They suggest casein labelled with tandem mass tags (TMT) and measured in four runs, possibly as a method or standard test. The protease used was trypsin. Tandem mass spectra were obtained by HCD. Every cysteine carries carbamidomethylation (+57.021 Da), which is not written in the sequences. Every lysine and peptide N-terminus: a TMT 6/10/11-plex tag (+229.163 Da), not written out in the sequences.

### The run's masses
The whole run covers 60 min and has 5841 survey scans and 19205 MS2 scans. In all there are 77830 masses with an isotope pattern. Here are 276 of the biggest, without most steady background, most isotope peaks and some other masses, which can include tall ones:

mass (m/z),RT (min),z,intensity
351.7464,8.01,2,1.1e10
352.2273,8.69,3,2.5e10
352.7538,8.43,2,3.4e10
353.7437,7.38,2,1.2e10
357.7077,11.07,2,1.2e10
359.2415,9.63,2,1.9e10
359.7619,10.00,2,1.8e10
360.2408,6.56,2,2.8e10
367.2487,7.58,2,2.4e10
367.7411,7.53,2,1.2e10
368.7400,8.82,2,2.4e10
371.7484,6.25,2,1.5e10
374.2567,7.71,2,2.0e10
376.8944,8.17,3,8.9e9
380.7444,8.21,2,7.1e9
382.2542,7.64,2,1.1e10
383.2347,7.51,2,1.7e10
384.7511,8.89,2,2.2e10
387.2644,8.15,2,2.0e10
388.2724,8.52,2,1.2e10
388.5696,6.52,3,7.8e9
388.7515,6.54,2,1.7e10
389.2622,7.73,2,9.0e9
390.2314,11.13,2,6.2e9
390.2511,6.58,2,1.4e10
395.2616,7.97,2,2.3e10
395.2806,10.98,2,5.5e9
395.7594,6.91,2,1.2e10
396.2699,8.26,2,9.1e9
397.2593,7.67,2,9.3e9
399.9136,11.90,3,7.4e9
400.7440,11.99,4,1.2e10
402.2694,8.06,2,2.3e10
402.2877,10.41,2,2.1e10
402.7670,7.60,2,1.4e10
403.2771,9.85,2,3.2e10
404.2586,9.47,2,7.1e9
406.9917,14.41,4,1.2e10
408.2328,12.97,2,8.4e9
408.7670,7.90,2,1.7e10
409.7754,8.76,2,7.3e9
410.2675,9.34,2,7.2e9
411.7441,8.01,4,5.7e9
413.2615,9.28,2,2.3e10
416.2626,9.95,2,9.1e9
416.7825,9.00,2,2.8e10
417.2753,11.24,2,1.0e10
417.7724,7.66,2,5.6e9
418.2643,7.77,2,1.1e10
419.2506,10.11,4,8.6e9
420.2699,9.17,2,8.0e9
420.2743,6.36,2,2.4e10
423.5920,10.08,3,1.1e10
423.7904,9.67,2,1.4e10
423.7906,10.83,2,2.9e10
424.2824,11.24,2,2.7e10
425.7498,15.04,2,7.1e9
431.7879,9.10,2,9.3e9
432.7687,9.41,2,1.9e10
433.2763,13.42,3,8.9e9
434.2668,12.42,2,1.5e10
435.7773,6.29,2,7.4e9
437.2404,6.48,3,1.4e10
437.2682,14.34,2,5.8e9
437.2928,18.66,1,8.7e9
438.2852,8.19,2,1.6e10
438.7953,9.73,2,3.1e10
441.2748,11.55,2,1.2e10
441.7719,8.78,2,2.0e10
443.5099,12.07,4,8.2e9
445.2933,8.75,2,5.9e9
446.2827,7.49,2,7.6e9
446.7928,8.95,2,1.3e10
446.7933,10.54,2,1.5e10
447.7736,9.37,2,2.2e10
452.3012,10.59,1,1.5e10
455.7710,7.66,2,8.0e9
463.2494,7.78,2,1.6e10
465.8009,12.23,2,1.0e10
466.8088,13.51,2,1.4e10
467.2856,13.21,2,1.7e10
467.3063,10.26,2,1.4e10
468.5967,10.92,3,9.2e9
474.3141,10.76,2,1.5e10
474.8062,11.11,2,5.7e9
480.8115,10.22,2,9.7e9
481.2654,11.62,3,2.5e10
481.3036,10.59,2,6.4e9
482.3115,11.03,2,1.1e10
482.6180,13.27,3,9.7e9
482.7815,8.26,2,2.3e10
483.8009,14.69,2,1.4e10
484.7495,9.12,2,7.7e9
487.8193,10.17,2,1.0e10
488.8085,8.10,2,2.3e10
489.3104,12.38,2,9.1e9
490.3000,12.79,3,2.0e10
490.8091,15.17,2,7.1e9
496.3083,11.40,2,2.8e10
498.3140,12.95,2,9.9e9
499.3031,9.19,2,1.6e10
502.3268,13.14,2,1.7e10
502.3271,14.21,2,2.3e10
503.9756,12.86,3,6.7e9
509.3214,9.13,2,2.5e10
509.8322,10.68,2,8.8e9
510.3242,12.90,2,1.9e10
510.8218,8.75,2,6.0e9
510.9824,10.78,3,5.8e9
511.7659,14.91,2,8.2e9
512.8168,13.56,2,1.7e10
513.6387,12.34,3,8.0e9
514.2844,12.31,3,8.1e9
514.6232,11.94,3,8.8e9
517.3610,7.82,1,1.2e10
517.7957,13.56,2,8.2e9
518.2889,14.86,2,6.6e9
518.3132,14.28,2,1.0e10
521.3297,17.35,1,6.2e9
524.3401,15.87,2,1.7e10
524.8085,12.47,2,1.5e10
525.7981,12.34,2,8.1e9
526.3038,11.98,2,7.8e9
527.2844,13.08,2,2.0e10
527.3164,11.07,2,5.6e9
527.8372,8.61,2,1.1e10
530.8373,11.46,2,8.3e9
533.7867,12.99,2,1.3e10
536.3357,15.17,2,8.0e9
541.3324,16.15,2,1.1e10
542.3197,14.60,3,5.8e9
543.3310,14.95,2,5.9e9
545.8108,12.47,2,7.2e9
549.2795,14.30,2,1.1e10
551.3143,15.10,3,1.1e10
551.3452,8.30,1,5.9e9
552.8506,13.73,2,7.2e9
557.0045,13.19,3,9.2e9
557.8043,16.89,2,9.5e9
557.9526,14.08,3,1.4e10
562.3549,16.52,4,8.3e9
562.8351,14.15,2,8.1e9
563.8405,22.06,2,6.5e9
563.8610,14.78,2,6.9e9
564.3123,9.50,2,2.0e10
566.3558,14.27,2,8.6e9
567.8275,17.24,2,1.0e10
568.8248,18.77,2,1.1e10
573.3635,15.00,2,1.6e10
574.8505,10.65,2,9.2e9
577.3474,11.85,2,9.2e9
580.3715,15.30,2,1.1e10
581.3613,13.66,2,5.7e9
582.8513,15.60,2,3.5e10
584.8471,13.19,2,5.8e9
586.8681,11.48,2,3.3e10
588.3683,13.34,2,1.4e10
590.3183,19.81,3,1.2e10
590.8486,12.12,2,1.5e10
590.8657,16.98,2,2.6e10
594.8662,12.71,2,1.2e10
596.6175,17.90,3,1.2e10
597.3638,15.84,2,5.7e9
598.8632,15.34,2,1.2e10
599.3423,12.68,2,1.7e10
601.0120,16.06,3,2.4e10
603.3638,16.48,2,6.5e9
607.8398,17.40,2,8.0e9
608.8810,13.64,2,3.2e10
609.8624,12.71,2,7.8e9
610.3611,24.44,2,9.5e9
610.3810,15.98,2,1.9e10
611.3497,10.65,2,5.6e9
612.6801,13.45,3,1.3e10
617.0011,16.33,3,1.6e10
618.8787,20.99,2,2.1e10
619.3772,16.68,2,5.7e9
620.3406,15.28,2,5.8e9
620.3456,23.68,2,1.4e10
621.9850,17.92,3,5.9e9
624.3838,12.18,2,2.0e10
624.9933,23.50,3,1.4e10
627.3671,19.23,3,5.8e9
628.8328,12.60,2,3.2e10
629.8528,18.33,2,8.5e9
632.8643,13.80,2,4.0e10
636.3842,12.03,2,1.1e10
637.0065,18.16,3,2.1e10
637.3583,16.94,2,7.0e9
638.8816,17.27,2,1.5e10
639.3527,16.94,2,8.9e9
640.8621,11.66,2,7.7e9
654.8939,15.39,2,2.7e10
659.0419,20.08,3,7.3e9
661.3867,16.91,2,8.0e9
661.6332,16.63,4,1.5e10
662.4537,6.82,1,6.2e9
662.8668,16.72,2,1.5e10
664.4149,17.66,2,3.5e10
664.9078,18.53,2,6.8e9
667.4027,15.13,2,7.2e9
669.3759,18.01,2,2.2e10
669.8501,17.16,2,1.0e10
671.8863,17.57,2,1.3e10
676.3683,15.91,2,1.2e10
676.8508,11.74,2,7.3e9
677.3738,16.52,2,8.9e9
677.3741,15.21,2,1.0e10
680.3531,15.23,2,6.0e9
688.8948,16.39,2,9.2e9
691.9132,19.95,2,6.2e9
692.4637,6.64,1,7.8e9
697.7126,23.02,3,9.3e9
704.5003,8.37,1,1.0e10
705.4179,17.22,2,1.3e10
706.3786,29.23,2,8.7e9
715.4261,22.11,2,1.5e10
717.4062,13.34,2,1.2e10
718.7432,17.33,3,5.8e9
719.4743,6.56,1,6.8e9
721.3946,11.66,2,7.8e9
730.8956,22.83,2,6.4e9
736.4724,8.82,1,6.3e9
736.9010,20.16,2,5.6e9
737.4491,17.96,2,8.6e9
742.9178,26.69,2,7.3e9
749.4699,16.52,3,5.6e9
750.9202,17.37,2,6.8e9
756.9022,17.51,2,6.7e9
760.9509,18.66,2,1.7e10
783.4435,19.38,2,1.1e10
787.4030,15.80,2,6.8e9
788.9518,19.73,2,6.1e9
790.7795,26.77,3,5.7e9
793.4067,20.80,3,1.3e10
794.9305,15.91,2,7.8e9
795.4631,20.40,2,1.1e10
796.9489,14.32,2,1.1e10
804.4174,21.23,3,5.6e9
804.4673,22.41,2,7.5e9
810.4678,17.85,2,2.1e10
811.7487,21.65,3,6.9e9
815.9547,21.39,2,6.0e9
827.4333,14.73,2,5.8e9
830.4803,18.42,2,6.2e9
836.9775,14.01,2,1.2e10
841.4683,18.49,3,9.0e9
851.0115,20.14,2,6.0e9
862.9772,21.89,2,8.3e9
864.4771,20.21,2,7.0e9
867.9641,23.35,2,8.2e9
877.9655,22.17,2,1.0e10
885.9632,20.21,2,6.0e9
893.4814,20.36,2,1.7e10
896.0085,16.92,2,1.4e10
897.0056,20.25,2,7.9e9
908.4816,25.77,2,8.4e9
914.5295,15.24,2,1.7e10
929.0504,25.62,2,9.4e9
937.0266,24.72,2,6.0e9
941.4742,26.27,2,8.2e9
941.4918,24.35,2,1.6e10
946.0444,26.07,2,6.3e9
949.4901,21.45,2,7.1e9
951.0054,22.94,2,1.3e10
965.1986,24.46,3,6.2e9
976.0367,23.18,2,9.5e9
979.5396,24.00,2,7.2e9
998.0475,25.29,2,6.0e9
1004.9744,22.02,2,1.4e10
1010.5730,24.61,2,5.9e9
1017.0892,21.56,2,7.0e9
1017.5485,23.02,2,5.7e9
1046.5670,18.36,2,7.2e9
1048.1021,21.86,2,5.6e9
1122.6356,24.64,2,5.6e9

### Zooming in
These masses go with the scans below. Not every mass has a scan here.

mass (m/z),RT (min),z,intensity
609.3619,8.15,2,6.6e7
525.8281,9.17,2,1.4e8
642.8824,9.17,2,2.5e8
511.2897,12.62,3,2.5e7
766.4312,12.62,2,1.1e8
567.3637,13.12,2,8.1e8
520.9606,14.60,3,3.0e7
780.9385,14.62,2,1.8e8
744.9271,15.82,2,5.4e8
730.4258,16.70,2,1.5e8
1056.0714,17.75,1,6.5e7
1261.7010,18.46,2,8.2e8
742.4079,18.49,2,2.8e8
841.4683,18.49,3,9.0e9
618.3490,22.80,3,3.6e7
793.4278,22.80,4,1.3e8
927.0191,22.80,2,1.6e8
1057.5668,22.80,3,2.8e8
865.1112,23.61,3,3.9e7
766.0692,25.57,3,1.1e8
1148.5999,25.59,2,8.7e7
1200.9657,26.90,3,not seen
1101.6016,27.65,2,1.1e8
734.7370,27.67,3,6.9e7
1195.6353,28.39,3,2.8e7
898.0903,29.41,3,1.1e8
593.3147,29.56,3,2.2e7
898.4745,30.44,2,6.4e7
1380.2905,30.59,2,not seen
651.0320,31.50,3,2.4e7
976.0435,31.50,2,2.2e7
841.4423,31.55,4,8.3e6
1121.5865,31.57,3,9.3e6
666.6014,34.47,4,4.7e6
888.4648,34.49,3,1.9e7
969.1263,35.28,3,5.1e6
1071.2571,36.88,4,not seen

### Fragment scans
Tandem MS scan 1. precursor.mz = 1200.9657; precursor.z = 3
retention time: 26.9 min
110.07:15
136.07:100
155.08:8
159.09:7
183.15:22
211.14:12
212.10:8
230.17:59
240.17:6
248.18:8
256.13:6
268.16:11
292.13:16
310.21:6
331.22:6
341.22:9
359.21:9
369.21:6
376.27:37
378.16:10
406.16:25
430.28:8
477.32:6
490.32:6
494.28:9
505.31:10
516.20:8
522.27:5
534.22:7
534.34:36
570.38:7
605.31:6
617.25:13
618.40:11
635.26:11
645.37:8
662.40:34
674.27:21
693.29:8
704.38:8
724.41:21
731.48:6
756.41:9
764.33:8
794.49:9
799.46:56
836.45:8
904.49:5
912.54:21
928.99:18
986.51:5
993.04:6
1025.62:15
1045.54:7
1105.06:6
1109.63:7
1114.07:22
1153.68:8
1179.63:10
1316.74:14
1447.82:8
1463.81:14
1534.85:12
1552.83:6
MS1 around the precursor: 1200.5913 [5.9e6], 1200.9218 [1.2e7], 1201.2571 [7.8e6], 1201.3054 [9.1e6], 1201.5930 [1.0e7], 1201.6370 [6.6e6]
Fragment assignments: 376.27 (y1 +K) | 505.31 (y2 +E) | 618.40 (y3 +I) | 731.48 (y4 +I) | 1109.63 (y7 +TNY) | 1552.83 (y12) | 1045.54 (y17^2) | 359.21 (b1 +E) | 522.27 (b2 +Y) | 756.41 (b8^2) | 605.31 (b3-64) | 704.38 (b4-64) | 904.49 (b6-64) | 1447.82 (b8-64) | 331.22 (a1) | 494.28 (a2) | 1179.63 (parent-64^3) | 136.07 (imm(Y)) | 159.09 (imm(W)) | 230.17 (tag ion)
Top hit: EYM[Oxidation]VISWKPPLDDGGSEITNYIIEK
Certainty: 90%

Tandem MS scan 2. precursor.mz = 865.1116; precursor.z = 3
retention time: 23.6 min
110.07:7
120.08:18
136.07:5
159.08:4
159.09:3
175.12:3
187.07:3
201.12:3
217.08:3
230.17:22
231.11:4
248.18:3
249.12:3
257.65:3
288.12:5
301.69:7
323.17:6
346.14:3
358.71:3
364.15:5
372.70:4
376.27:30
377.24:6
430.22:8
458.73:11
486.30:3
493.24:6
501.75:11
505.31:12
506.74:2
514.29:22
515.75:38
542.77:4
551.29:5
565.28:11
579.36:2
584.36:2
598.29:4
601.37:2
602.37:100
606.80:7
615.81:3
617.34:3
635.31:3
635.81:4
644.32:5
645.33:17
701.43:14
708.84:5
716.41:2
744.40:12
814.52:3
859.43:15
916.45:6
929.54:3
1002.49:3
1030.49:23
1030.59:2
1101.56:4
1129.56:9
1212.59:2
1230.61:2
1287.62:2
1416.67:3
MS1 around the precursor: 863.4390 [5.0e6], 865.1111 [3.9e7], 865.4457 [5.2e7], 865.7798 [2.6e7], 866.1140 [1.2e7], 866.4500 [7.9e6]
Fragment assignments: 376.27 (y1 +K) | 505.31 (y2 +E) | 602.37 (y3 +P) | 301.69 (y3^2) | 701.43 (y4 +V) | 814.52 (y5 +L) | 929.54 (y6 +D) | 1030.59 (y7 +T) | 377.24 (b1 +F) | 514.29 (b2 +H) | 257.65 (b2^2) | 645.33 (b3 +M) | 323.17 (b3^2) | 744.40 (b4 +V) | 372.70 (b4^2) | 859.43 (b5 +D) | 430.22 (b5^2) | 916.45 (b6 +G) | 458.73 (b6^2) | 1030.49 (b7 +N) | 515.75 (b7^2) | 1129.56 (b8 +V) | 565.28 (b8^2) | 1230.61 (b9 +T) | 615.81 (b9^2) | 1287.62 (b10 +G) | 644.32 (b10^2) | 1416.67 (b11 +E) | 708.84 (b11^2) | 584.36 (y3-18) | 506.74 (b7-18^2) | 1212.59 (b9-18) | 606.80 (b9-18^2) | 635.31 (b10-18^2) | 635.81 (b10-17^2) | 486.30 (a2) | 617.34 (a3) | 716.41 (a4) | 1002.49 (a7) | 1101.56 (a8) | 159.08 (int TG) | 187.07 (int GE) | 201.12 (int VT) | 217.08 (int TD) | 231.11 (int FT-18) | 249.12 (int FT) | 288.12 (int TGE) | 346.14 (int MVD) | 364.15 (int FTD) | 110.07 (imm(H)) | 120.08 (imm(F)) | 230.17 (tag ion)
Top hit: FHMVDGNVTGEFTDLVPEK
Certainty: 99%

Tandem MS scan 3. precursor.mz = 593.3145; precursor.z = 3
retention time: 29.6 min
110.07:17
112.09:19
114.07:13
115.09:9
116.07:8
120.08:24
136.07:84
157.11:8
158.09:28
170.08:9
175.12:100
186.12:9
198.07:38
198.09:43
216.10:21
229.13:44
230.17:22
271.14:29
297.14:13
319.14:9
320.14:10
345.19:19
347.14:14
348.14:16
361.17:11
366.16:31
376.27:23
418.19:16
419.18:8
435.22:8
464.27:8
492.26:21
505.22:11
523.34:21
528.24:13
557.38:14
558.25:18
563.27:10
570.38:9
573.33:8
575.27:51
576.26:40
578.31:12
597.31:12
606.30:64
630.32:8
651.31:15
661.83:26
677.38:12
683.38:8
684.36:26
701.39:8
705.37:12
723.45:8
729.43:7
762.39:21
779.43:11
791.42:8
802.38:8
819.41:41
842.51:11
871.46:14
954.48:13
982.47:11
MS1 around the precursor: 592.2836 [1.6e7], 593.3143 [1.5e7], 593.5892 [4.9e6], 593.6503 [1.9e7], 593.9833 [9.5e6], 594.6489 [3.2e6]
Fragment assignments: -
Top hit: unknown

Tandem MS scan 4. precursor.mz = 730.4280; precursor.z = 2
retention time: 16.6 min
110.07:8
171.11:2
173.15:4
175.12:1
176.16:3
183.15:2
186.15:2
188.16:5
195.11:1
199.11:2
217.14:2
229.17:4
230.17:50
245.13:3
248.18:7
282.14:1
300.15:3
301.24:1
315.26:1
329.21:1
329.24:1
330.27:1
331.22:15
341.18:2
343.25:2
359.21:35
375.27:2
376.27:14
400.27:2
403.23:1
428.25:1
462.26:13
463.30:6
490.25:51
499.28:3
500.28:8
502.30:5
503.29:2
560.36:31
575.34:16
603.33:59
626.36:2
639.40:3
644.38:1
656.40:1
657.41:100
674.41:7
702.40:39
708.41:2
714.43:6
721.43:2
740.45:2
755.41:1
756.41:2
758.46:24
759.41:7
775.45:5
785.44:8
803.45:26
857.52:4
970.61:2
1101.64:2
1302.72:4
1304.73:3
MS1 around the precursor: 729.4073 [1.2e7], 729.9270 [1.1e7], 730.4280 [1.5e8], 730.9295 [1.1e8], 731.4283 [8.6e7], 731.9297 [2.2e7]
Fragment assignments: 376.27 (y1 +K) | 463.30 (y2 +S) | 560.36 (y3 +P) | 657.41 (y4 +P) | 329.21 (y4^2) | 758.46 (y5 +T) | 857.52 (y6 +V) | 970.61 (y7 +L) | 1101.64 (y8 +M) | 359.21 (b1 +E) | 490.25 (b2 +M) | 603.33 (b3 +L) | 702.40 (b4 +V) | 803.45 (b5 +T) | 639.40 (y4-18) | 740.45 (y5-18) | 785.44 (b5-18) | 331.22 (a1) | 462.26 (a2) | 575.34 (a3) | 674.41 (a4) | 775.45 (a5) | 721.43 (parent-18^2) | 171.11 (int TP-28) | 195.11 (int PP) | 199.11 (int TP) | 217.14 (int ML-28) | 245.13 (int ML) | 282.14 (int PPS) | 230.17 (tag ion)
Top hit: EMLVTPPSK
Certainty: 99%

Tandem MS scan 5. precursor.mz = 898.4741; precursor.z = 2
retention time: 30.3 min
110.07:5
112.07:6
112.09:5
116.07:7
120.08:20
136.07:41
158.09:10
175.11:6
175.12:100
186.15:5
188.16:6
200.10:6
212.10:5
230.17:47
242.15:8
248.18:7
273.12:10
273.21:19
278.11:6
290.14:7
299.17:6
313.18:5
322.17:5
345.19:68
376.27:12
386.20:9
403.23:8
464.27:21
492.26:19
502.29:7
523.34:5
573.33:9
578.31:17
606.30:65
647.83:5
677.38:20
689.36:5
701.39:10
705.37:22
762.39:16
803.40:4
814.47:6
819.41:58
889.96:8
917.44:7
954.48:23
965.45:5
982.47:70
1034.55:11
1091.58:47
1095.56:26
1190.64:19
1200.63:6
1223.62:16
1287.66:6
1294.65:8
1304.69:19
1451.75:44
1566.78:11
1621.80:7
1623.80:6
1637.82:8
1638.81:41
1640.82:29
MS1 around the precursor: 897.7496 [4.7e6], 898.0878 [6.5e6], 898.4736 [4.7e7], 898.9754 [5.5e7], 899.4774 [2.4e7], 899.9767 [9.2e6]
Fragment assignments: 175.12 (y1 +R) | 290.14 (y2 +D) | 403.23 (y3 +L) | 502.29 (y4 +V) | 573.33 (y5 +A) | 701.39 (y6 +Q) | 814.47 (y7 +I) | 1034.55 (y9 +GY) | 1091.58 (y10 +G) | 1190.64 (y11 +V) | 1304.69 (y12 +N) | 1451.75 (y13 +F) | 345.19 (b1 +D) | 492.26 (b2 +F) | 606.30 (b3 +N) | 705.37 (b4 +V) | 762.39 (b5 +G) | 819.41 (b6 +G) | 982.47 (b7 +Y) | 1095.56 (b8 +I) | 1223.62 (b9 +Q) | 1294.65 (b10 +A) | 158.09 (y1-17) | 273.12 (y2-17) | 386.20 (y3-17) | 1287.66 (y12-17) | 965.45 (b7-17) | 464.27 (a2) | 578.31 (a3) | 677.38 (a4) | 954.48 (a7) | 889.96 (parent-17^2) | 200.10 (int QA) | 242.15 (int IQ) | 278.11 (int GGY) | 299.17 (int QAV) | 313.18 (int IQA) | 112.09 (imm(R-17)) | 120.08 (imm(F)) | 136.07 (imm(Y)) | 230.17 (tag ion)
Top hit: DFNVGGYIQAVLDR
Certainty: 99%

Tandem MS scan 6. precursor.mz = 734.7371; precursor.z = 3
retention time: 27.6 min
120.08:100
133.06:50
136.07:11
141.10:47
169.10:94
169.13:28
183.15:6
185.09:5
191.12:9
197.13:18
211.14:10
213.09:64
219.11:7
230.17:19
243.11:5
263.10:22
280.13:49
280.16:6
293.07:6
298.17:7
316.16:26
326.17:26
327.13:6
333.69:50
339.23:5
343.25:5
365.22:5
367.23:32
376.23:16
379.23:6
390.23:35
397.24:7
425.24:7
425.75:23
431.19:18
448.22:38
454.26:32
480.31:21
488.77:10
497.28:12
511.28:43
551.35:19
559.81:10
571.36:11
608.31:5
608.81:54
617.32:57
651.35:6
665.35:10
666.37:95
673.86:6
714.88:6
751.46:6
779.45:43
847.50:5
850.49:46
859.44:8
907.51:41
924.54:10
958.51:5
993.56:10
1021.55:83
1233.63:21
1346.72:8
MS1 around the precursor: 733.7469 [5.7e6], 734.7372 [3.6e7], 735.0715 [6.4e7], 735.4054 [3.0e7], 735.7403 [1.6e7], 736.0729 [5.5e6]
Fragment assignments: 133.06 (y1 +N) | 280.13 (y2 +F) | 448.22 (y4 +PA) | 367.23 (b1 +H) | 480.31 (b2 +I) | 551.35 (b3 +A) | 666.37 (b4 +D) | 333.69 (b4^2) | 779.45 (b5 +L) | 390.23 (b5^2) | 850.49 (b6 +A) | 425.75 (b6^2) | 907.51 (b7 +G) | 454.26 (b7^2) | 1021.55 (b8 +N) | 511.28 (b8^2) | 559.81 (b9^2 +P) | 1233.63 (b10 +D) | 617.32 (b10^2) | 1346.72 (b11 +L) | 673.86 (b11^2) | 263.10 (y2-17) | 431.19 (y4-17) | 608.31 (b10-18^2) | 608.81 (b10-17^2) | 665.35 (b11-17^2) | 714.88 (b12-17^2) | 339.23 (a1) | 751.46 (a5) | 993.56 (a8) | 141.10 (int PA-28) | 169.10 (int PA) | 169.13 (int PV-28) | 183.15 (int LP-28) | 185.09 (int PD-28) | 191.12 (int AF-28) | 197.13 (int PV) | 211.14 (int LP) | 213.09 (int PD) | 219.11 (int AF) | 243.11 (int AGN) | 316.16 (int PAF) | 326.17 (int PDL) | 327.13 (int NPD) | 365.22 (int PVPA) | 425.24 (int PDLV) | 120.08 (imm(F)) | 230.17 (tag ion)
Top hit: HIADLAGNPDLVLPVPAFN
Certainty: 99%

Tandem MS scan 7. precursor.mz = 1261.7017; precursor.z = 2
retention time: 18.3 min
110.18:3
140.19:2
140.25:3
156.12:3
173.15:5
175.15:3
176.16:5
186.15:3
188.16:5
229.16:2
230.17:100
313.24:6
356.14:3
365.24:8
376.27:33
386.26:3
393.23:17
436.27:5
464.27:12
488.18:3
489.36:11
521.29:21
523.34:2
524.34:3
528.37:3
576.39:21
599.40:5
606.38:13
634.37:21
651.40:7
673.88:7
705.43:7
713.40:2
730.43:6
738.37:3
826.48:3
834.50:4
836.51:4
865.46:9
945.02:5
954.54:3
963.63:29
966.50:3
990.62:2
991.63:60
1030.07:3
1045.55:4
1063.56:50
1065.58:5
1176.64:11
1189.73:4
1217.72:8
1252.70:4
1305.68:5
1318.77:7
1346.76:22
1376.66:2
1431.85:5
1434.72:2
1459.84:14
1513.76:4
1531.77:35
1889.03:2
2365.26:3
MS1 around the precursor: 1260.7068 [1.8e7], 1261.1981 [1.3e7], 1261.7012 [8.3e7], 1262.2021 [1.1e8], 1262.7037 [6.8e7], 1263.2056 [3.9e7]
Fragment assignments: 376.27 (y1 +K) | 489.36 (y2 +L) | 576.39 (y3 +S) | 705.43 (y4 +E) | 865.46 (y5 +C) | 966.50 (y6 +T) | 1063.56 (y7 +P) | 1176.64 (y8 +L) | 1305.68 (y9 +E) | 1434.72 (y10 +E) | 1531.77 (y11 +P) | 1889.03 (y12 +K) | 945.02 (y12^2) | 1030.07 (y14^2 +GL) | 1065.58 (y15^2 +A) | 393.23 (b1 +Y) | 464.27 (b2 +A) | 521.29 (b3 +G) | 634.37 (b4 +L) | 991.63 (b5 +K) | 1217.72 (b7 +PE) | 1346.76 (b8 +E) | 673.88 (b8^2) | 1459.84 (b9 +L) | 730.43 (b9^2) | 1045.55 (y7-18) | 1513.76 (y11-18) | 365.24 (a1) | 436.27 (a2) | 606.38 (a4) | 963.63 (a5) | 1189.73 (a7) | 1318.77 (a8) | 1431.85 (a9) | 1252.70 (parent-18^2) | 356.14 (int PEE) | 488.18 (int PTCE) | 528.37 (int GLK) | 599.40 (int AGLK) | 713.40 (int KPEE) | 230.17 (tag ion)
Top hit: YAGLKPEELPTCESLK
Certainty: 99%

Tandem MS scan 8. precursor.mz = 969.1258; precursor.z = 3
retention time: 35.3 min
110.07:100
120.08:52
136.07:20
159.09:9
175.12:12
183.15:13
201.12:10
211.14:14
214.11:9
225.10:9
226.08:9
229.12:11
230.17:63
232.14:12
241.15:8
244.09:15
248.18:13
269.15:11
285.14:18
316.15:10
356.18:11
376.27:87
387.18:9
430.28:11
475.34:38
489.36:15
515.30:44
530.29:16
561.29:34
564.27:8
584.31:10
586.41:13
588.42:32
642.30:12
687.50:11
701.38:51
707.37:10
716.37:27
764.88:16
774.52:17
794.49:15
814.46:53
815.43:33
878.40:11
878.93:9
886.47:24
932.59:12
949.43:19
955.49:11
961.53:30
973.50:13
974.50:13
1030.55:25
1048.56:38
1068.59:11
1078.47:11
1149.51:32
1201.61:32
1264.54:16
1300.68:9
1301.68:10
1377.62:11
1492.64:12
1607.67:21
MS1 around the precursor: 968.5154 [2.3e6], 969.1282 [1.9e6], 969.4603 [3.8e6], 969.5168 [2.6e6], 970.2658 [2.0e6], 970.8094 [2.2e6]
Fragment assignments: 175.12 (y1 +R) | 232.14 (y2 +G) | 561.29 (y5 +ISE) | 878.40 (y8 +AMD) | 949.43 (y9 +A) | 1078.47 (y10 +E) | 1149.51 (y11 +A) | 1264.54 (y12 +D) | 1377.62 (y13 +L) | 1492.64 (y14 +D) | 1607.67 (y15 +D) | 515.30 (b3 +AVD) | 701.38 (b4 +W) | 814.46 (b5 +I) | 961.53 (b6 +F) | 1048.56 (b7 +S) | 707.37 (b10^2 +HID) | 764.88 (b11^2 +D) | 878.93 (b13^2 +LD) | 1030.55 (b7-18) | 584.31 (b8-18^2) | 201.12 (int IS) | 225.10 (int SH) | 229.12 (int ID) | 316.15 (int DIS) | 387.18 (int ISEG) | 110.07 (imm(H)) | 120.08 (imm(F)) | 159.09 (imm(W)) | 230.17 (tag ion)
Top hit: AVDWIFSHIDDLDAEAAMDISEGR
Certainty: 99%

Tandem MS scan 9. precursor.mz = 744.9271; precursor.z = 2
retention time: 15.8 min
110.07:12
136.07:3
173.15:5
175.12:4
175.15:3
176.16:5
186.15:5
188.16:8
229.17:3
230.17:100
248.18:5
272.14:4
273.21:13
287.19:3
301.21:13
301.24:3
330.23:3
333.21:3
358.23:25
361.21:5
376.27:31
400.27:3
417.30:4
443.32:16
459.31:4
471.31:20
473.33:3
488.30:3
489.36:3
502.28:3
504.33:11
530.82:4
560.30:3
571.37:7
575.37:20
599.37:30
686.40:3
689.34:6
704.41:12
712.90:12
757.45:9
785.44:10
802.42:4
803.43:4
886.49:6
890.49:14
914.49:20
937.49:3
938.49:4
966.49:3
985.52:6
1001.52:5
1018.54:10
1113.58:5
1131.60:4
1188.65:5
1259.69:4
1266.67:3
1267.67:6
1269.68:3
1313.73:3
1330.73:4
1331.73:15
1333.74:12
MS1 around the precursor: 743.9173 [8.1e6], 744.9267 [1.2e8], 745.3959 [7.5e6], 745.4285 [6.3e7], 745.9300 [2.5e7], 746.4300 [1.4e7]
Fragment assignments: 376.27 (y1 +K) | 504.33 (y2 +Q) | 575.37 (y3 +A) | 704.41 (y4 +E) | 890.49 (y5 +W) | 1018.54 (y6 +Q) | 1188.65 (y8 +GI) | 301.21 (b1 +A) | 358.23 (b2 +G) | 471.31 (b3 +I) | 599.37 (b4 +Q) | 785.44 (b5 +W) | 914.49 (b6 +E) | 985.52 (b7 +A) | 1113.58 (b8 +Q) | 686.40 (y4-18) | 1001.52 (y6-17) | 273.21 (a1) | 330.23 (a2) | 443.32 (a3) | 571.37 (a4) | 757.45 (a5) | 886.49 (a6) | 230.17 (tag ion)
Top hit: AGIQWEAQK
Certainty: 99%

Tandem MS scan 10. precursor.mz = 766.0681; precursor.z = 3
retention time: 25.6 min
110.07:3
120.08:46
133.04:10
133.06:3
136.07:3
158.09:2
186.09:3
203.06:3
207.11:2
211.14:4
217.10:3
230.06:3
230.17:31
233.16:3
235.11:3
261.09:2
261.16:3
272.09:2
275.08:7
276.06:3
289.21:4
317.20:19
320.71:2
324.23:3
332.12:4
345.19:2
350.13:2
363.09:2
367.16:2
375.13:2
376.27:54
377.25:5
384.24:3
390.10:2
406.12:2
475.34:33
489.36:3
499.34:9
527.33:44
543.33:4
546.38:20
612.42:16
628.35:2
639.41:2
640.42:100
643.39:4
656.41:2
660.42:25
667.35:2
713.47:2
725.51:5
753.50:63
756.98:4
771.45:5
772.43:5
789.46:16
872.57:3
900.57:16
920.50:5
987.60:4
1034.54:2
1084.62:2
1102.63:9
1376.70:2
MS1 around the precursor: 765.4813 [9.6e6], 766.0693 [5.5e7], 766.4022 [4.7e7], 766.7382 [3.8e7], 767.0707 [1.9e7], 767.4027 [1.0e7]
Fragment assignments: 376.27 (y1 +K) | 475.34 (y2 +V) | 546.38 (y3 +A) | 660.42 (y4 +N) | 789.46 (y5 +E) | 920.50 (y6 +M) | 1034.54 (y7 +N) | 317.20 (b1 +S) | 527.33 (b3 +PL) | 640.42 (b4 +I) | 753.50 (b5 +I) | 900.57 (b6 +F) | 987.60 (b7 +S) | 1102.63 (b8 +D) | 1376.70 (b10 +CN) | 643.39 (y4-17) | 771.45 (y5-18) | 772.43 (y5-17) | 1084.62 (b8-18) | 289.21 (a1) | 499.34 (a3) | 612.42 (a4) | 725.51 (a5) | 872.57 (a6) | 158.09 (int NA-28) | 186.09 (int NA) | 203.06 (int SD) | 207.11 (int FS-28) | 211.14 (int PL) | 217.10 (int FS-18) | 233.16 (int IF-28) | 235.11 (int FS) | 261.09 (int ME) | 261.16 (int IF) | 275.08 (int CN) | 276.06 (int DC) | 324.23 (int PLI) | 332.12 (int FSD-18) | 350.13 (int FSD) | 363.09 (int SDC) | 375.13 (int NME) | 390.10 (int DCN) | 406.12 (int CNM) | 120.08 (imm(F)) | 133.04 (imm(C(cam))) | 230.17 (tag ion)
Top hit: SPLIIFSDCNMENAVK
Certainty: 99%

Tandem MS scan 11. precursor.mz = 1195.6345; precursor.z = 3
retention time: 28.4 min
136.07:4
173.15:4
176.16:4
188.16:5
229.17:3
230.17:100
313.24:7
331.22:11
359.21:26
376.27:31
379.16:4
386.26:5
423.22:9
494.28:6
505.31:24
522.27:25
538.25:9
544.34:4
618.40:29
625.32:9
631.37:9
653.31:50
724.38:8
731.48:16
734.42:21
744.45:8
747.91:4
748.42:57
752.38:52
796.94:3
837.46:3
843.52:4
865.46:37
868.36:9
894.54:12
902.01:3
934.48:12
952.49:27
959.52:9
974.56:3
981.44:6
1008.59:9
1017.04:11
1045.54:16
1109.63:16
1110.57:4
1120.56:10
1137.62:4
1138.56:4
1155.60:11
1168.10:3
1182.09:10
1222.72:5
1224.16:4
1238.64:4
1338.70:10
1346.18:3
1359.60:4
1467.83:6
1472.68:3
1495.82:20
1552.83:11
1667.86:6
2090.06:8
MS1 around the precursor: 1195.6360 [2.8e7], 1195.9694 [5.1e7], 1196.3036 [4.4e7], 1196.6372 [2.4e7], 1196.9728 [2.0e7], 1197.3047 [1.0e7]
Relative to scan 1, the neutral mass is about 15.99 Da lighter. Recurring here: scan 1's b1, b2, y1, y2, y3, y4, y7 and y12. Moved by the same mass, divided by the ion's charge: that scan's b8^2 to 748.42.
Fragment assignments: 376.27 (y1 +K) | 505.31 (y2 +E) | 618.40 (y3 +I) | 731.48 (y4 +I) | 894.54 (y5 +Y) | 1008.59 (y6 +N) | 1109.63 (y7 +T) | 1222.72 (y8 +I) | 1552.83 (y12) | 1667.86 (y13 +D) | 1224.16 (y18^2) | 359.21 (b1 +E) | 522.27 (b2 +Y) | 653.31 (b3 +M) | 752.38 (b4 +V) | 865.46 (b5 +I) | 952.49 (b6 +S) | 1138.56 (b7 +W) | 1495.82 (b8 +K) | 748.42 (b8^2) | 796.94 (b9^2 +P) | 902.01 (b11^2 +PL) | 959.52 (b12^2 +D) | 1017.04 (b13^2 +D) | 1045.54 (b14^2 +G) | 1182.09 (b17^2 +GSE) | 1238.64 (b18^2 +I) | 1346.18 (b20^2 +TN) | 934.48 (b6-18) | 1120.56 (b7-18) | 331.22 (a1) | 494.28 (a2) | 625.32 (a3) | 724.38 (a4) | 837.46 (a5) | 1110.57 (a7) | 1467.83 (a8) | 379.16 (int TNY) | 423.22 (int PPLD) | 538.25 (int PPLDD) | 544.34 (int WK) | 631.37 (int SWK) | 744.45 (int ISWK) | 136.07 (imm(Y)) | 230.17 (tag ion)
Top hit: EYMVISWKPPLDDGGSEITNYIIEK
Certainty: 99%

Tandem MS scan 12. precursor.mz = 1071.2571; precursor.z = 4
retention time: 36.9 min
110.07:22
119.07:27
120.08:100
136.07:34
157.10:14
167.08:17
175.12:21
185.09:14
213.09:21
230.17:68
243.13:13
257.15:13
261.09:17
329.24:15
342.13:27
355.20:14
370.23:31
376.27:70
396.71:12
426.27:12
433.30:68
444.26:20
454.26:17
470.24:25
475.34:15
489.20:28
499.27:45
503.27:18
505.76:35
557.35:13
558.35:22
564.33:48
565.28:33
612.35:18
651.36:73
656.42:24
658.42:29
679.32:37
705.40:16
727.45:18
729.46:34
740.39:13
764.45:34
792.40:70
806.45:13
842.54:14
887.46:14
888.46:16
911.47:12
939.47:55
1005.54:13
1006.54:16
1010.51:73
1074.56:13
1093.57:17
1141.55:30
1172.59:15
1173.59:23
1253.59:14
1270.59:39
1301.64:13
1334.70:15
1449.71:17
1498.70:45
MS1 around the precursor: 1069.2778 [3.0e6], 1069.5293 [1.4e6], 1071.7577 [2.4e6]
Fragment assignments: 376.27 (y1 +K) | 433.30 (y2 +G) | 564.33 (y3 +M) | 651.36 (y4 +S) | 764.45 (y5 +L) | 1253.59 (y9) | 565.28 (b3 +GYD) | 679.32 (b4 +N) | 792.40 (b5 +L) | 939.47 (b6 +F) | 1010.51 (b7 +A) | 1141.55 (b8 +M) | 1270.59 (b9 +E) | 1498.70 (b11 +ID) | 911.47 (a6) | 157.10 (int GV) | 167.08 (int PS-18) | 185.09 (int PS) | 213.09 (int DP) | 243.13 (int EI) | 261.09 (int ME) | 342.13 (int PDE) | 355.20 (int PSLG) | 454.26 (int PSLGV) | 489.20 (int MEID) | 120.08 (imm(F)) | 136.07 (imm(Y)) | 230.17 (tag ion)
Top hit: GYDNLFAMEIDPSLGVAELPDEFFEEDNMLSMGK
Certainty: 90%

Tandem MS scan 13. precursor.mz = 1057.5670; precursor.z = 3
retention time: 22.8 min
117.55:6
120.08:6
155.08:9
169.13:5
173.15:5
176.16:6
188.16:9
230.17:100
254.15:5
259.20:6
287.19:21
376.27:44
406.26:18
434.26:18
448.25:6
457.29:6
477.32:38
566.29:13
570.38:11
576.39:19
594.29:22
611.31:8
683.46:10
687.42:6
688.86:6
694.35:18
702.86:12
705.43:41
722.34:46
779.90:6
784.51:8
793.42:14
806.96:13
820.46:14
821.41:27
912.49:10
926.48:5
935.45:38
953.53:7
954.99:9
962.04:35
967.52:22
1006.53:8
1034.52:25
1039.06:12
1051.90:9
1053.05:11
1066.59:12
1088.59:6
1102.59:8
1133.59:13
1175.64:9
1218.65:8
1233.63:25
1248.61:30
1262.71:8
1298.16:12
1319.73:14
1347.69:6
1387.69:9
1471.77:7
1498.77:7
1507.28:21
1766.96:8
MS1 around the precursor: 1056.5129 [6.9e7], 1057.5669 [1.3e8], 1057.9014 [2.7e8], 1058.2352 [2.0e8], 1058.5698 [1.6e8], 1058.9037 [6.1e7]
Fragment assignments: 376.27 (y1 +K) | 477.32 (y2 +T) | 576.39 (y3 +V) | 705.43 (y4 +E) | 820.46 (y5 +D) | 967.52 (y6 +F) | 1066.59 (y7 +V) | 1262.71 (y9 +PV) | 1319.73 (y10 +G) | 806.96 (y13^2 +PPV) | 1766.96 (y15 +PG) | 962.04 (y16^2 +R) | 1175.64 (y20^2) | 287.19 (b1 +G) | 434.26 (b2 +F) | 594.29 (b3 +C) | 722.34 (b4 +Q) | 821.41 (b5 +V) | 935.45 (b6 +N) | 1034.52 (b7 +V) | 1133.59 (b8 +V) | 1248.61 (b9 +D) | 702.86 (b10^2 +R) | 779.90 (b12^2 +PG) | 926.48 (b15^2 +PPV) | 954.99 (b16^2 +G) | 1053.05 (b18^2 +PV) | 1102.59 (b19^2 +V) | 1233.63 (b21^2 +FD) | 1298.16 (b22^2 +E) | 1347.69 (b23^2 +V) | 687.42 (y4-18) | 953.53 (y16-17^2) | 1387.69 (b10-17) | 694.35 (b10-17^2) | 259.20 (a1) | 406.26 (a2) | 566.29 (a3) | 793.42 (a5) | 1006.53 (a7) | 1051.90 (parent-17^3) | 155.08 (int PG) | 254.15 (int PVG) | 448.25 (int PGPPV) | 120.08 (imm(F)) | 230.17 (tag ion)
Top hit: GFCQVNVVDRPGPPVGPVVFDEVTK
Certainty: 99%

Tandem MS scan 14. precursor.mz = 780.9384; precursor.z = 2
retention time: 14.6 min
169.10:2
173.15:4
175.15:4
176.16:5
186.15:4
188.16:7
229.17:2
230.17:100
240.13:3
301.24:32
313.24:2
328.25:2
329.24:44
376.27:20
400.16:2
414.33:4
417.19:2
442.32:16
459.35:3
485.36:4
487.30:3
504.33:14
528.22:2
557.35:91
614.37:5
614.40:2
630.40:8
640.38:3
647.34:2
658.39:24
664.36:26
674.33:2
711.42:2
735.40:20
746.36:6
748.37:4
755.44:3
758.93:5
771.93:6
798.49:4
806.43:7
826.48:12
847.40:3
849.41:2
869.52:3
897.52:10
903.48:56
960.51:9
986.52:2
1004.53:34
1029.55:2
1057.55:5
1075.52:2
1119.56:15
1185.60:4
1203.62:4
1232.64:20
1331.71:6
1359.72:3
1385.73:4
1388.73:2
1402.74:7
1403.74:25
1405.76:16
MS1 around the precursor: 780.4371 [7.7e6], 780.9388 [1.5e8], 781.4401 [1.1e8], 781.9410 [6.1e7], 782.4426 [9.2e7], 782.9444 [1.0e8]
Fragment assignments: 376.27 (y1 +K) | 504.33 (y2 +Q) | 664.36 (y3 +C) | 735.40 (y4 +A) | 806.43 (y5 +A) | 903.48 (y6 +P) | 1004.53 (y7 +T) | 1119.56 (y8 +D) | 1232.64 (y9 +L) | 329.24 (b1 +V) | 442.32 (b2 +L) | 557.35 (b3 +D) | 658.39 (b4 +T) | 755.44 (b5 +P) | 826.48 (b6 +A) | 897.52 (b7 +A) | 1057.55 (b8 +C) | 1185.60 (b9 +Q) | 487.30 (y2-17) | 647.34 (y3-17) | 986.52 (y7-18) | 640.38 (b4-18) | 301.24 (a1) | 414.33 (a2) | 630.40 (a4) | 798.49 (a6) | 869.52 (a7) | 1029.55 (a8) | 771.93 (parent-18^2) | 169.10 (int PA) | 240.13 (int PAA) | 400.16 (int PAAC) | 528.22 (int PAACQ) | 230.17 (tag ion)
Top hit: VLDTPAACQK
Certainty: 99%

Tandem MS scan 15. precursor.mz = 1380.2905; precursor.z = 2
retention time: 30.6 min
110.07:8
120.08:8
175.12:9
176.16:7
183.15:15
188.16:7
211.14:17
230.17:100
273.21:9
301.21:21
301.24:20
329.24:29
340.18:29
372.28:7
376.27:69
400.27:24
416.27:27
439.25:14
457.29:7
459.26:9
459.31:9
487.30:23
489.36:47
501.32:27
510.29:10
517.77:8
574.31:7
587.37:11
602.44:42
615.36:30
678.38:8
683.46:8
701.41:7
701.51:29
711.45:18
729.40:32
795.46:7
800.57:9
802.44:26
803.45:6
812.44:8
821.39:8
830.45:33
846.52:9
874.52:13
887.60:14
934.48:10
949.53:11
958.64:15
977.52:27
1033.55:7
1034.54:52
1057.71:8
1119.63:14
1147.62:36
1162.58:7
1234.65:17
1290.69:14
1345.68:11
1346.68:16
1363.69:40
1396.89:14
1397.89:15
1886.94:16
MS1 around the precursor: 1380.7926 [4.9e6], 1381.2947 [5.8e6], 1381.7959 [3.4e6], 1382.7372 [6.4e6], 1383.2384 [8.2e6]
Fragment assignments: 376.27 (y1 +K) | 489.36 (y2 +I) | 602.44 (y3 +I) | 701.51 (y4 +V) | 800.57 (y5 +V) | 887.60 (y6 +S) | 958.64 (y7 +A) | 1057.71 (y8 +V) | 1396.89 (y11 +PLE) | 329.24 (b1 +V) | 416.27 (b2 +S) | 487.30 (b3 +A) | 615.36 (b4 +Q) | 729.40 (b5 +N) | 830.45 (b6 +T) | 977.52 (b7 +F) | 1034.54 (b8 +G) | 1147.62 (b9 +I) | 1234.65 (b10 +S) | 1363.69 (b11 +E) | 812.44 (b6-18) | 1345.68 (b11-18) | 301.24 (a1) | 459.31 (a3) | 587.37 (a4) | 701.41 (a5) | 949.53 (a7) | 1119.63 (a9) | 183.15 (int PL-28) | 211.14 (int PL) | 340.18 (int EPL) | 439.25 (int PLEV) | 510.29 (int PLEVA) | 120.08 (imm(F)) | 230.17 (tag ion) | 1346.68 (b11-18 13C) | 1397.89 (y11 13C)
Top hit: VSAQNTFGISEPLEVASVVIIK
Certainty: 99%

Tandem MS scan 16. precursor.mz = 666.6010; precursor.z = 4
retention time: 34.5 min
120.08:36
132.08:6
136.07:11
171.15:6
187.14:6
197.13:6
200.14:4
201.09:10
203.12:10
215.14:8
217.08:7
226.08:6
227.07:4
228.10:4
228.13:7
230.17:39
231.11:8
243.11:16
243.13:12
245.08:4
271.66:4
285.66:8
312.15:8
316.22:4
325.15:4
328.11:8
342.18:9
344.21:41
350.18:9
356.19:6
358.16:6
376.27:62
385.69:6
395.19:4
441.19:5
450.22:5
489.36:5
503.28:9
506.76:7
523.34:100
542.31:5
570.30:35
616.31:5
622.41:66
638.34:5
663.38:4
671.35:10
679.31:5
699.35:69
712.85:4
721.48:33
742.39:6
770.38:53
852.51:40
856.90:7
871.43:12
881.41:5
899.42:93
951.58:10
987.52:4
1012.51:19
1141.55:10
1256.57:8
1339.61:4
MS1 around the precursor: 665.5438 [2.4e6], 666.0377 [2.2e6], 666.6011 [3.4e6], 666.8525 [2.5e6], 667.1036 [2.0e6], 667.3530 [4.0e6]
Fragment assignments: 376.27 (y1 +K) | 523.34 (y2 +F) | 622.41 (y3 +V) | 721.48 (y4 +V) | 852.51 (y5 +M) | 951.58 (y6 +V) | 344.21 (b1 +N) | 570.30 (b3 +PE) | 699.35 (b4 +E) | 770.38 (b5 +A) | 899.42 (b6 +E) | 1012.51 (b7 +L) | 1141.55 (b8 +E) | 1256.57 (b9 +D) | 881.41 (b6-18) | 1339.61 (b10-18) | 316.22 (a1) | 542.31 (a3) | 671.35 (a4) | 742.39 (a5) | 871.43 (a6) | 187.14 (int TL-28) | 197.13 (int TL-18) | 200.14 (int LN-28) | 201.09 (int EA) | 203.12 (int VM-28) | 215.14 (int TL) | 217.08 (int DT) | 227.07 (int ED-18) | 228.13 (int LN) | 231.11 (int VM) | 243.11 (int NQ) | 243.13 (int EL) | 245.08 (int ED) | 342.18 (int NQV) | 356.19 (int LNQ) | 358.16 (int LED) | 120.08 (imm(F)) | 230.17 (tag ion)
Top hit: NPEEAELEDTLNQVMVVFK
Certainty: 99%

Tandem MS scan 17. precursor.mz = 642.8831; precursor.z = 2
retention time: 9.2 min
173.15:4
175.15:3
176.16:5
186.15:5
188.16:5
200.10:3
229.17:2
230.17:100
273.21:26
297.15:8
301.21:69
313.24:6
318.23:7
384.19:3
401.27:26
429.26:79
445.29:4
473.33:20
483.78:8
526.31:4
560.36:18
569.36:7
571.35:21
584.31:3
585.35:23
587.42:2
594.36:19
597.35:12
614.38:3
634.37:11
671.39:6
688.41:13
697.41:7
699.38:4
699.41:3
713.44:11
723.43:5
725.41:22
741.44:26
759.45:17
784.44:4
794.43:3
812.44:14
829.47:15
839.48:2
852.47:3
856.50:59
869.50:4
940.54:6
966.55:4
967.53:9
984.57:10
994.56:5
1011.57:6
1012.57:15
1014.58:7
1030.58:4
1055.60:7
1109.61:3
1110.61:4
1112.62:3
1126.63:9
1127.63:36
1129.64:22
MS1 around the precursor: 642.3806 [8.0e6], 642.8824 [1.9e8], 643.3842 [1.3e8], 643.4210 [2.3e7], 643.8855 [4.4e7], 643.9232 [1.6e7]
Fragment assignments: 473.33 (y2 +KP) | 560.36 (y3 +S) | 688.41 (y4 +Q) | 759.45 (y5 +A) | 856.50 (y6 +P) | 984.57 (y7 +Q) | 301.21 (b1 +A) | 429.26 (b2 +Q) | 526.31 (b3 +P) | 597.35 (b4 +A) | 725.41 (b5 +Q) | 812.44 (b6 +S) | 585.35 (b7^2 +K) | 671.39 (y4-17) | 741.44 (y5-18) | 839.48 (y6-17) | 966.55 (y7-18) | 967.53 (y7-17) | 483.78 (y7-18^2) | 794.43 (b6-18) | 273.21 (a1) | 401.27 (a2) | 569.36 (a4) | 697.41 (a5) | 784.44 (a6) | 634.37 (parent-17^2) | 200.10 (int AQ) | 297.15 (int QPA) | 384.19 (int PAQS) | 445.29 (int SK) | 230.17 (tag ion)
Top hit: AQPAQSKP
Certainty: 99%

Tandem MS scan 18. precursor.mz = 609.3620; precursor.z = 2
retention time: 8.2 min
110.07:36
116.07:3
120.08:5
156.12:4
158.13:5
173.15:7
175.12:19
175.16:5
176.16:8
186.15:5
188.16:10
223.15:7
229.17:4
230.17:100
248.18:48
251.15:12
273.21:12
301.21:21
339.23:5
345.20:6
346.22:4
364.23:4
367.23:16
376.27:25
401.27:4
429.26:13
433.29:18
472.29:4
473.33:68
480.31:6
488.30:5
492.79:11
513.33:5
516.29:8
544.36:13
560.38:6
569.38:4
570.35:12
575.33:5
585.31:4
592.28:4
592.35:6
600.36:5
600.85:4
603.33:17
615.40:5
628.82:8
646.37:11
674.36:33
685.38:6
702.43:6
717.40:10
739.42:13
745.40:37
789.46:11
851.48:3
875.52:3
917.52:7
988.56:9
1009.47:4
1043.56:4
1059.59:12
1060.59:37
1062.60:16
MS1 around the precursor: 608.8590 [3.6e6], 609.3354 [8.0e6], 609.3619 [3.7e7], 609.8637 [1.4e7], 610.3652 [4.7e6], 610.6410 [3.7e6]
Fragment assignments: 376.27 (y1 +K) | 473.33 (y2 +P) | 544.36 (y3 +A) | 615.40 (y4 +A) | 702.43 (y5 +S) | 789.46 (y6 +S) | 917.52 (y7 +Q) | 301.21 (b1 +A) | 429.26 (b2 +Q) | 516.29 (b3 +S) | 603.33 (b4 +S) | 674.36 (b5 +A) | 745.40 (b6 +A) | 585.31 (b4-18) | 273.21 (a1) | 401.27 (a2) | 488.30 (a3) | 575.33 (a4) | 646.37 (a5) | 717.40 (a6) | 600.36 (parent-18^2) | 600.85 (parent-17^2) | 230.17 (tag ion)
Top hit: AQSSAAPK
Certainty: 99%

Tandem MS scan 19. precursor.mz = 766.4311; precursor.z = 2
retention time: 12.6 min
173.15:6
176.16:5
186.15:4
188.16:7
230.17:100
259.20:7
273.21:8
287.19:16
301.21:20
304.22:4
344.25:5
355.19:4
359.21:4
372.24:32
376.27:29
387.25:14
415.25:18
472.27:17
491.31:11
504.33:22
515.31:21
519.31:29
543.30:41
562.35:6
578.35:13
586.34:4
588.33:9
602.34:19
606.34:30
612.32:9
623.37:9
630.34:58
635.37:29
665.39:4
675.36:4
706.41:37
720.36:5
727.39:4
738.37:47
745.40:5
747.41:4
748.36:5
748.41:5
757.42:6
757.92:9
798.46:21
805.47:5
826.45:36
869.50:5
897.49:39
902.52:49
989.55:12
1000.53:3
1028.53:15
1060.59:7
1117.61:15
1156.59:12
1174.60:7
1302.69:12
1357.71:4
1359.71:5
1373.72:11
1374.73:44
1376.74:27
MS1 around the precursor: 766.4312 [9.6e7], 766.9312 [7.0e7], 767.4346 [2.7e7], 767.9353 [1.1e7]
Fragment assignments: 376.27 (y1 +K) | 504.33 (y2 +Q) | 635.37 (y3 +M) | 706.41 (y4 +A) | 805.47 (y5 +V) | 902.52 (y6 +P) | 989.55 (y7 +S) | 1060.59 (y8 +A) | 1117.61 (y9 +G) | 287.19 (b1 +G) | 415.25 (b2 +Q) | 472.27 (b3 +G) | 543.30 (b4 +A) | 630.34 (b5 +S) | 727.39 (b6 +P) | 826.45 (b7 +V) | 897.49 (b8 +A) | 1028.53 (b9 +M) | 1156.59 (b10 +Q) | 612.32 (b5-18) | 259.20 (a1) | 387.25 (a2) | 515.31 (a4) | 602.34 (a5) | 798.46 (a7) | 869.50 (a8) | 1000.53 (a9) | 757.42 (parent-18^2) | 757.92 (parent-17^2) | 355.19 (int ASPV) | 230.17 (tag ion)
Top hit: GQGASPVAMQK
Certainty: 99%

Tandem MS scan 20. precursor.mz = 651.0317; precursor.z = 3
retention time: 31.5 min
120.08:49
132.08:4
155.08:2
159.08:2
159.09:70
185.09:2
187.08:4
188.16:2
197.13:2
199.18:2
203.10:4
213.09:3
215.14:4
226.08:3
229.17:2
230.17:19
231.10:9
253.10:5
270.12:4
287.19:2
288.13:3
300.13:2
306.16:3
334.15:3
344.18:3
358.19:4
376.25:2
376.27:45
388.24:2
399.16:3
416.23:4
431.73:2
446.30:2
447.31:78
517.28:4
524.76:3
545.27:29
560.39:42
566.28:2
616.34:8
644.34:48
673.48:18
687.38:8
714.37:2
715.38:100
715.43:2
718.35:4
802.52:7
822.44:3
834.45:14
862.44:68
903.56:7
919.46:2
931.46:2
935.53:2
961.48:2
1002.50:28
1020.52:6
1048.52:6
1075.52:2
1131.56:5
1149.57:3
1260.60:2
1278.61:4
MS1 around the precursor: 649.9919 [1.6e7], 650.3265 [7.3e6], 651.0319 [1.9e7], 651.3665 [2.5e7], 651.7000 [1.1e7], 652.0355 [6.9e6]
Fragment assignments: 376.27 (y1 +K) | 447.31 (y2 +A) | 560.39 (y3 +L) | 673.48 (y4 +L) | 802.52 (y5 +E) | 903.56 (y6 +T) | 287.19 (b1 +G) | 416.23 (b2 +E) | 545.27 (b3 +E) | 644.34 (b4 +V) | 715.38 (b5 +A) | 862.44 (b6 +F) | 1048.52 (b7 +W) | 1149.57 (b8 +T) | 1278.61 (b9 +E) | 1131.56 (b8-18) | 1260.60 (b9-18) | 388.24 (a2) | 517.28 (a3) | 616.34 (a4) | 687.38 (a5) | 834.45 (a6) | 203.10 (int TE-28) | 213.09 (int TE-18) | 231.10 (int TE) | 270.12 (int WT-18) | 288.13 (int WT) | 306.16 (int FW-28) | 334.15 (int FW) | 344.18 (int TEL) | 120.08 (imm(F)) | 159.09 (imm(W)) | 230.17 (tag ion)
Top hit: GEEVAFWTELLAK
Certainty: 99%

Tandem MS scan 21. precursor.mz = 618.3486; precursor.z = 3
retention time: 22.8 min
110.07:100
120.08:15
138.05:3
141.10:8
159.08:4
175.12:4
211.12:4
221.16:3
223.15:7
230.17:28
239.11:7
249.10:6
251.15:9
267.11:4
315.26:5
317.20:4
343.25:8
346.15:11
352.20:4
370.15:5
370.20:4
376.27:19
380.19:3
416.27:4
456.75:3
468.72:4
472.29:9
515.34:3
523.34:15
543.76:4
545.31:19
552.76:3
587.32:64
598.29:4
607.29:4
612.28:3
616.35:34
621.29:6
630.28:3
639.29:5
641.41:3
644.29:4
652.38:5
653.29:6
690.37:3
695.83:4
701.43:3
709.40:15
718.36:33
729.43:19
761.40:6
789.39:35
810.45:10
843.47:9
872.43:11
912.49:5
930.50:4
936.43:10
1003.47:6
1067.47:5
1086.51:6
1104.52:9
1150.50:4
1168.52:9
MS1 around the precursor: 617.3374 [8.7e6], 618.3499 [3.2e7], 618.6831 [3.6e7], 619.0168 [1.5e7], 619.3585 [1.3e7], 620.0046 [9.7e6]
Fragment assignments: 376.27 (y1 +K) | 523.34 (y2 +F) | 652.38 (y3 +E) | 709.40 (y4 +G) | 810.45 (y5 +T) | 317.20 (b1 +S) | 416.27 (b2 +V) | 545.31 (b3 +E) | 616.35 (b4 +A) | 729.43 (b5 +L) | 843.47 (b6 +N) | 930.50 (b7 +S) | 912.49 (b7-18) | 701.43 (a5) | 120.08 (imm(F)) | 230.17 (tag ion)
Top hit: SVEALNSLTGEFK
Certainty: 99%

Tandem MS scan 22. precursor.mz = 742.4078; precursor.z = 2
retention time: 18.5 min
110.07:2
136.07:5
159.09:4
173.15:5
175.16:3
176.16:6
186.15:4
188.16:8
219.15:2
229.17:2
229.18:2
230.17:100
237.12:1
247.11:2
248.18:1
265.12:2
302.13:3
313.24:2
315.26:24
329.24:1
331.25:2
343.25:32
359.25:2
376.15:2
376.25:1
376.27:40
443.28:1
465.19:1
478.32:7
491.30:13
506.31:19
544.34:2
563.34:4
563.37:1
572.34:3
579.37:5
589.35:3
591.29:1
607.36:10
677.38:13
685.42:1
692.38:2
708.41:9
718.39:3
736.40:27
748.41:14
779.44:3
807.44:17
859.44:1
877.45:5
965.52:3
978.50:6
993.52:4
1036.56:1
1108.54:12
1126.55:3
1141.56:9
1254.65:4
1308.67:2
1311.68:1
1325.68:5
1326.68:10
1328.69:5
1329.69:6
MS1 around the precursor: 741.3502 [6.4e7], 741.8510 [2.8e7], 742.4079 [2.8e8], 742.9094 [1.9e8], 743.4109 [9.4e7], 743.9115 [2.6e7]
Fragment assignments: 376.27 (y1 +K) | 491.30 (y2 +D) | 677.38 (y3 +W) | 748.41 (y4 +A) | 877.45 (y5 +E) | 978.50 (y6 +T) | 1141.56 (y7 +Y) | 343.25 (b1 +L) | 506.31 (b2 +Y) | 607.36 (b3 +T) | 736.40 (b4 +E) | 807.44 (b5 +A) | 993.52 (b6 +W) | 1108.54 (b7 +D) | 359.25 (y1-17) | 859.44 (y5-18) | 589.35 (b3-18) | 718.39 (b4-18) | 315.26 (a1) | 478.32 (a2) | 579.37 (a3) | 708.41 (a4) | 779.44 (a5) | 965.52 (a6) | 237.12 (int YT-28) | 247.11 (int YT-18) | 265.12 (int YT) | 302.13 (int TEA) | 465.19 (int YTEA) | 136.07 (imm(Y)) | 159.09 (imm(W)) | 230.17 (tag ion)
Top hit: LYTEAWDK
Certainty: 99%

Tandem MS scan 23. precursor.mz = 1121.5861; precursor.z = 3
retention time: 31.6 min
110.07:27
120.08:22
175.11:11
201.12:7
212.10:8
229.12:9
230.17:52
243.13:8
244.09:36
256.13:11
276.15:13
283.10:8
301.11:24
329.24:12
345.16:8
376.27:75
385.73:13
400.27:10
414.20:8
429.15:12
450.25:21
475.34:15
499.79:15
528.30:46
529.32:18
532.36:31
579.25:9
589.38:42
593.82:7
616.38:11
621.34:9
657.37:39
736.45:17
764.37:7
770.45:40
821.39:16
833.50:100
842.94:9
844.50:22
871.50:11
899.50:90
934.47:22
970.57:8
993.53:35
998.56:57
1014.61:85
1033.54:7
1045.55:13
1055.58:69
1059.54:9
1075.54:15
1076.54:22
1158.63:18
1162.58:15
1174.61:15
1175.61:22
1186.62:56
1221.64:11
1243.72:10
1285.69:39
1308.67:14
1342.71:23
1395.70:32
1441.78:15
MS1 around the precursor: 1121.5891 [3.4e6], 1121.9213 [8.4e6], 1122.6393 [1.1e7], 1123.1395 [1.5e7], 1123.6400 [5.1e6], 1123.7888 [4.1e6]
Fragment assignments: 376.27 (y1 +K) | 475.34 (y2 +V) | 532.36 (y3 +G) | 589.38 (y4 +G) | 736.45 (y5 +F) | 833.50 (y6 +P) | 993.53 (y7 +C) | 1221.64 (y9 +VE) | 1308.67 (y10 +S) | 1395.70 (y11 +S) | 329.24 (b1 +V) | 400.27 (b2 +A) | 529.32 (b3 +E) | 657.37 (b4 +Q) | 770.45 (b5 +L) | 899.50 (b6 +E) | 998.56 (b7 +V) | 1055.58 (b8 +G) | 1186.62 (b9 +M) | 1285.69 (b10 +V) | 1342.71 (b11 +G) | 1441.78 (b12 +V) | 871.50 (a6) | 970.57 (a7) | 1158.63 (a9) | 201.12 (int IS) | 229.12 (int EV) | 243.13 (int LE) | 244.09 (int NE) | 283.10 (int NEG-18) | 301.11 (int NEG) | 345.16 (int GMVG) | 414.20 (int NEGL) | 120.08 (imm(F)) | 230.17 (tag ion)
Top hit: VAEQLEVGMVGVNEGLISSVECPFGGVK
Certainty: 99%

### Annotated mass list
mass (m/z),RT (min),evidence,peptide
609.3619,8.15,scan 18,AQSSAAPK
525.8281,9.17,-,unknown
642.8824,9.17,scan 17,AQPAQSKP
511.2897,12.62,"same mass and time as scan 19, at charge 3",GQGASPVAMQK
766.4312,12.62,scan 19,GQGASPVAMQK
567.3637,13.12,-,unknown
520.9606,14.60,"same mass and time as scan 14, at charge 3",VLDTPAACQK
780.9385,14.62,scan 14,VLDTPAACQK
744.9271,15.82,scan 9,AGIQWEAQK
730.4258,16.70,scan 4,EMLVTPPSK
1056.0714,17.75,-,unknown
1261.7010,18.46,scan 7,YAGLKPEELPTCESLK
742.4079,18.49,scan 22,LYTEAWDK
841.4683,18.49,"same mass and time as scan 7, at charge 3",YAGLKPEELPTCESLK
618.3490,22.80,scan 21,SVEALNSLTGEFK
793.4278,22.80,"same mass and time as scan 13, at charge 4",GFCQVNVVDRPGPPVGPVVFDEVTK
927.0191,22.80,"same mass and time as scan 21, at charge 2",SVEALNSLTGEFK
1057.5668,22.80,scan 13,GFCQVNVVDRPGPPVGPVVFDEVTK
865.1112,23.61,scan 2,FHMVDGNVTGEFTDLVPEK
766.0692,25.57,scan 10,SPLIIFSDCNMENAVK
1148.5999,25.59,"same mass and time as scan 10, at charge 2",SPLIIFSDCNMENAVK
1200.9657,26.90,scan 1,EYM[Oxidation]VISWKPPLDDGGSEITNYIIEK
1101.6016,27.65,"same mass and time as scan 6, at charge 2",HIADLAGNPDLVLPVPAFN
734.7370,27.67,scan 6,HIADLAGNPDLVLPVPAFN
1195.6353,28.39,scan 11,EYMVISWKPPLDDGGSEITNYIIEK
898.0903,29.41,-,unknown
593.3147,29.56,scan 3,unknown
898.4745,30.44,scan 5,DFNVGGYIQAVLDR
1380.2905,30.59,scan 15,VSAQNTFGISEPLEVASVVIIK
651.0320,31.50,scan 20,GEEVAFWTELLAK
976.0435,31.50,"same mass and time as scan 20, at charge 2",GEEVAFWTELLAK
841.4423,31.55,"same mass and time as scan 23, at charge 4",VAEQLEVGMVGVNEGLISSVECPFGGVK
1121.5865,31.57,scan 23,VAEQLEVGMVGVNEGLISSVECPFGGVK
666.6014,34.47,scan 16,NPEEAELEDTLNQVMVVFK
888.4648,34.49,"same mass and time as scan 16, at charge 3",NPEEAELEDTLNQVMVVFK
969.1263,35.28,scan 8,AVDWIFSHIDDLDAEAAMDISEGR
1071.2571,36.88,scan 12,GYDNLFAMEIDPSLGVAELPDEFFEEDNMLSMGK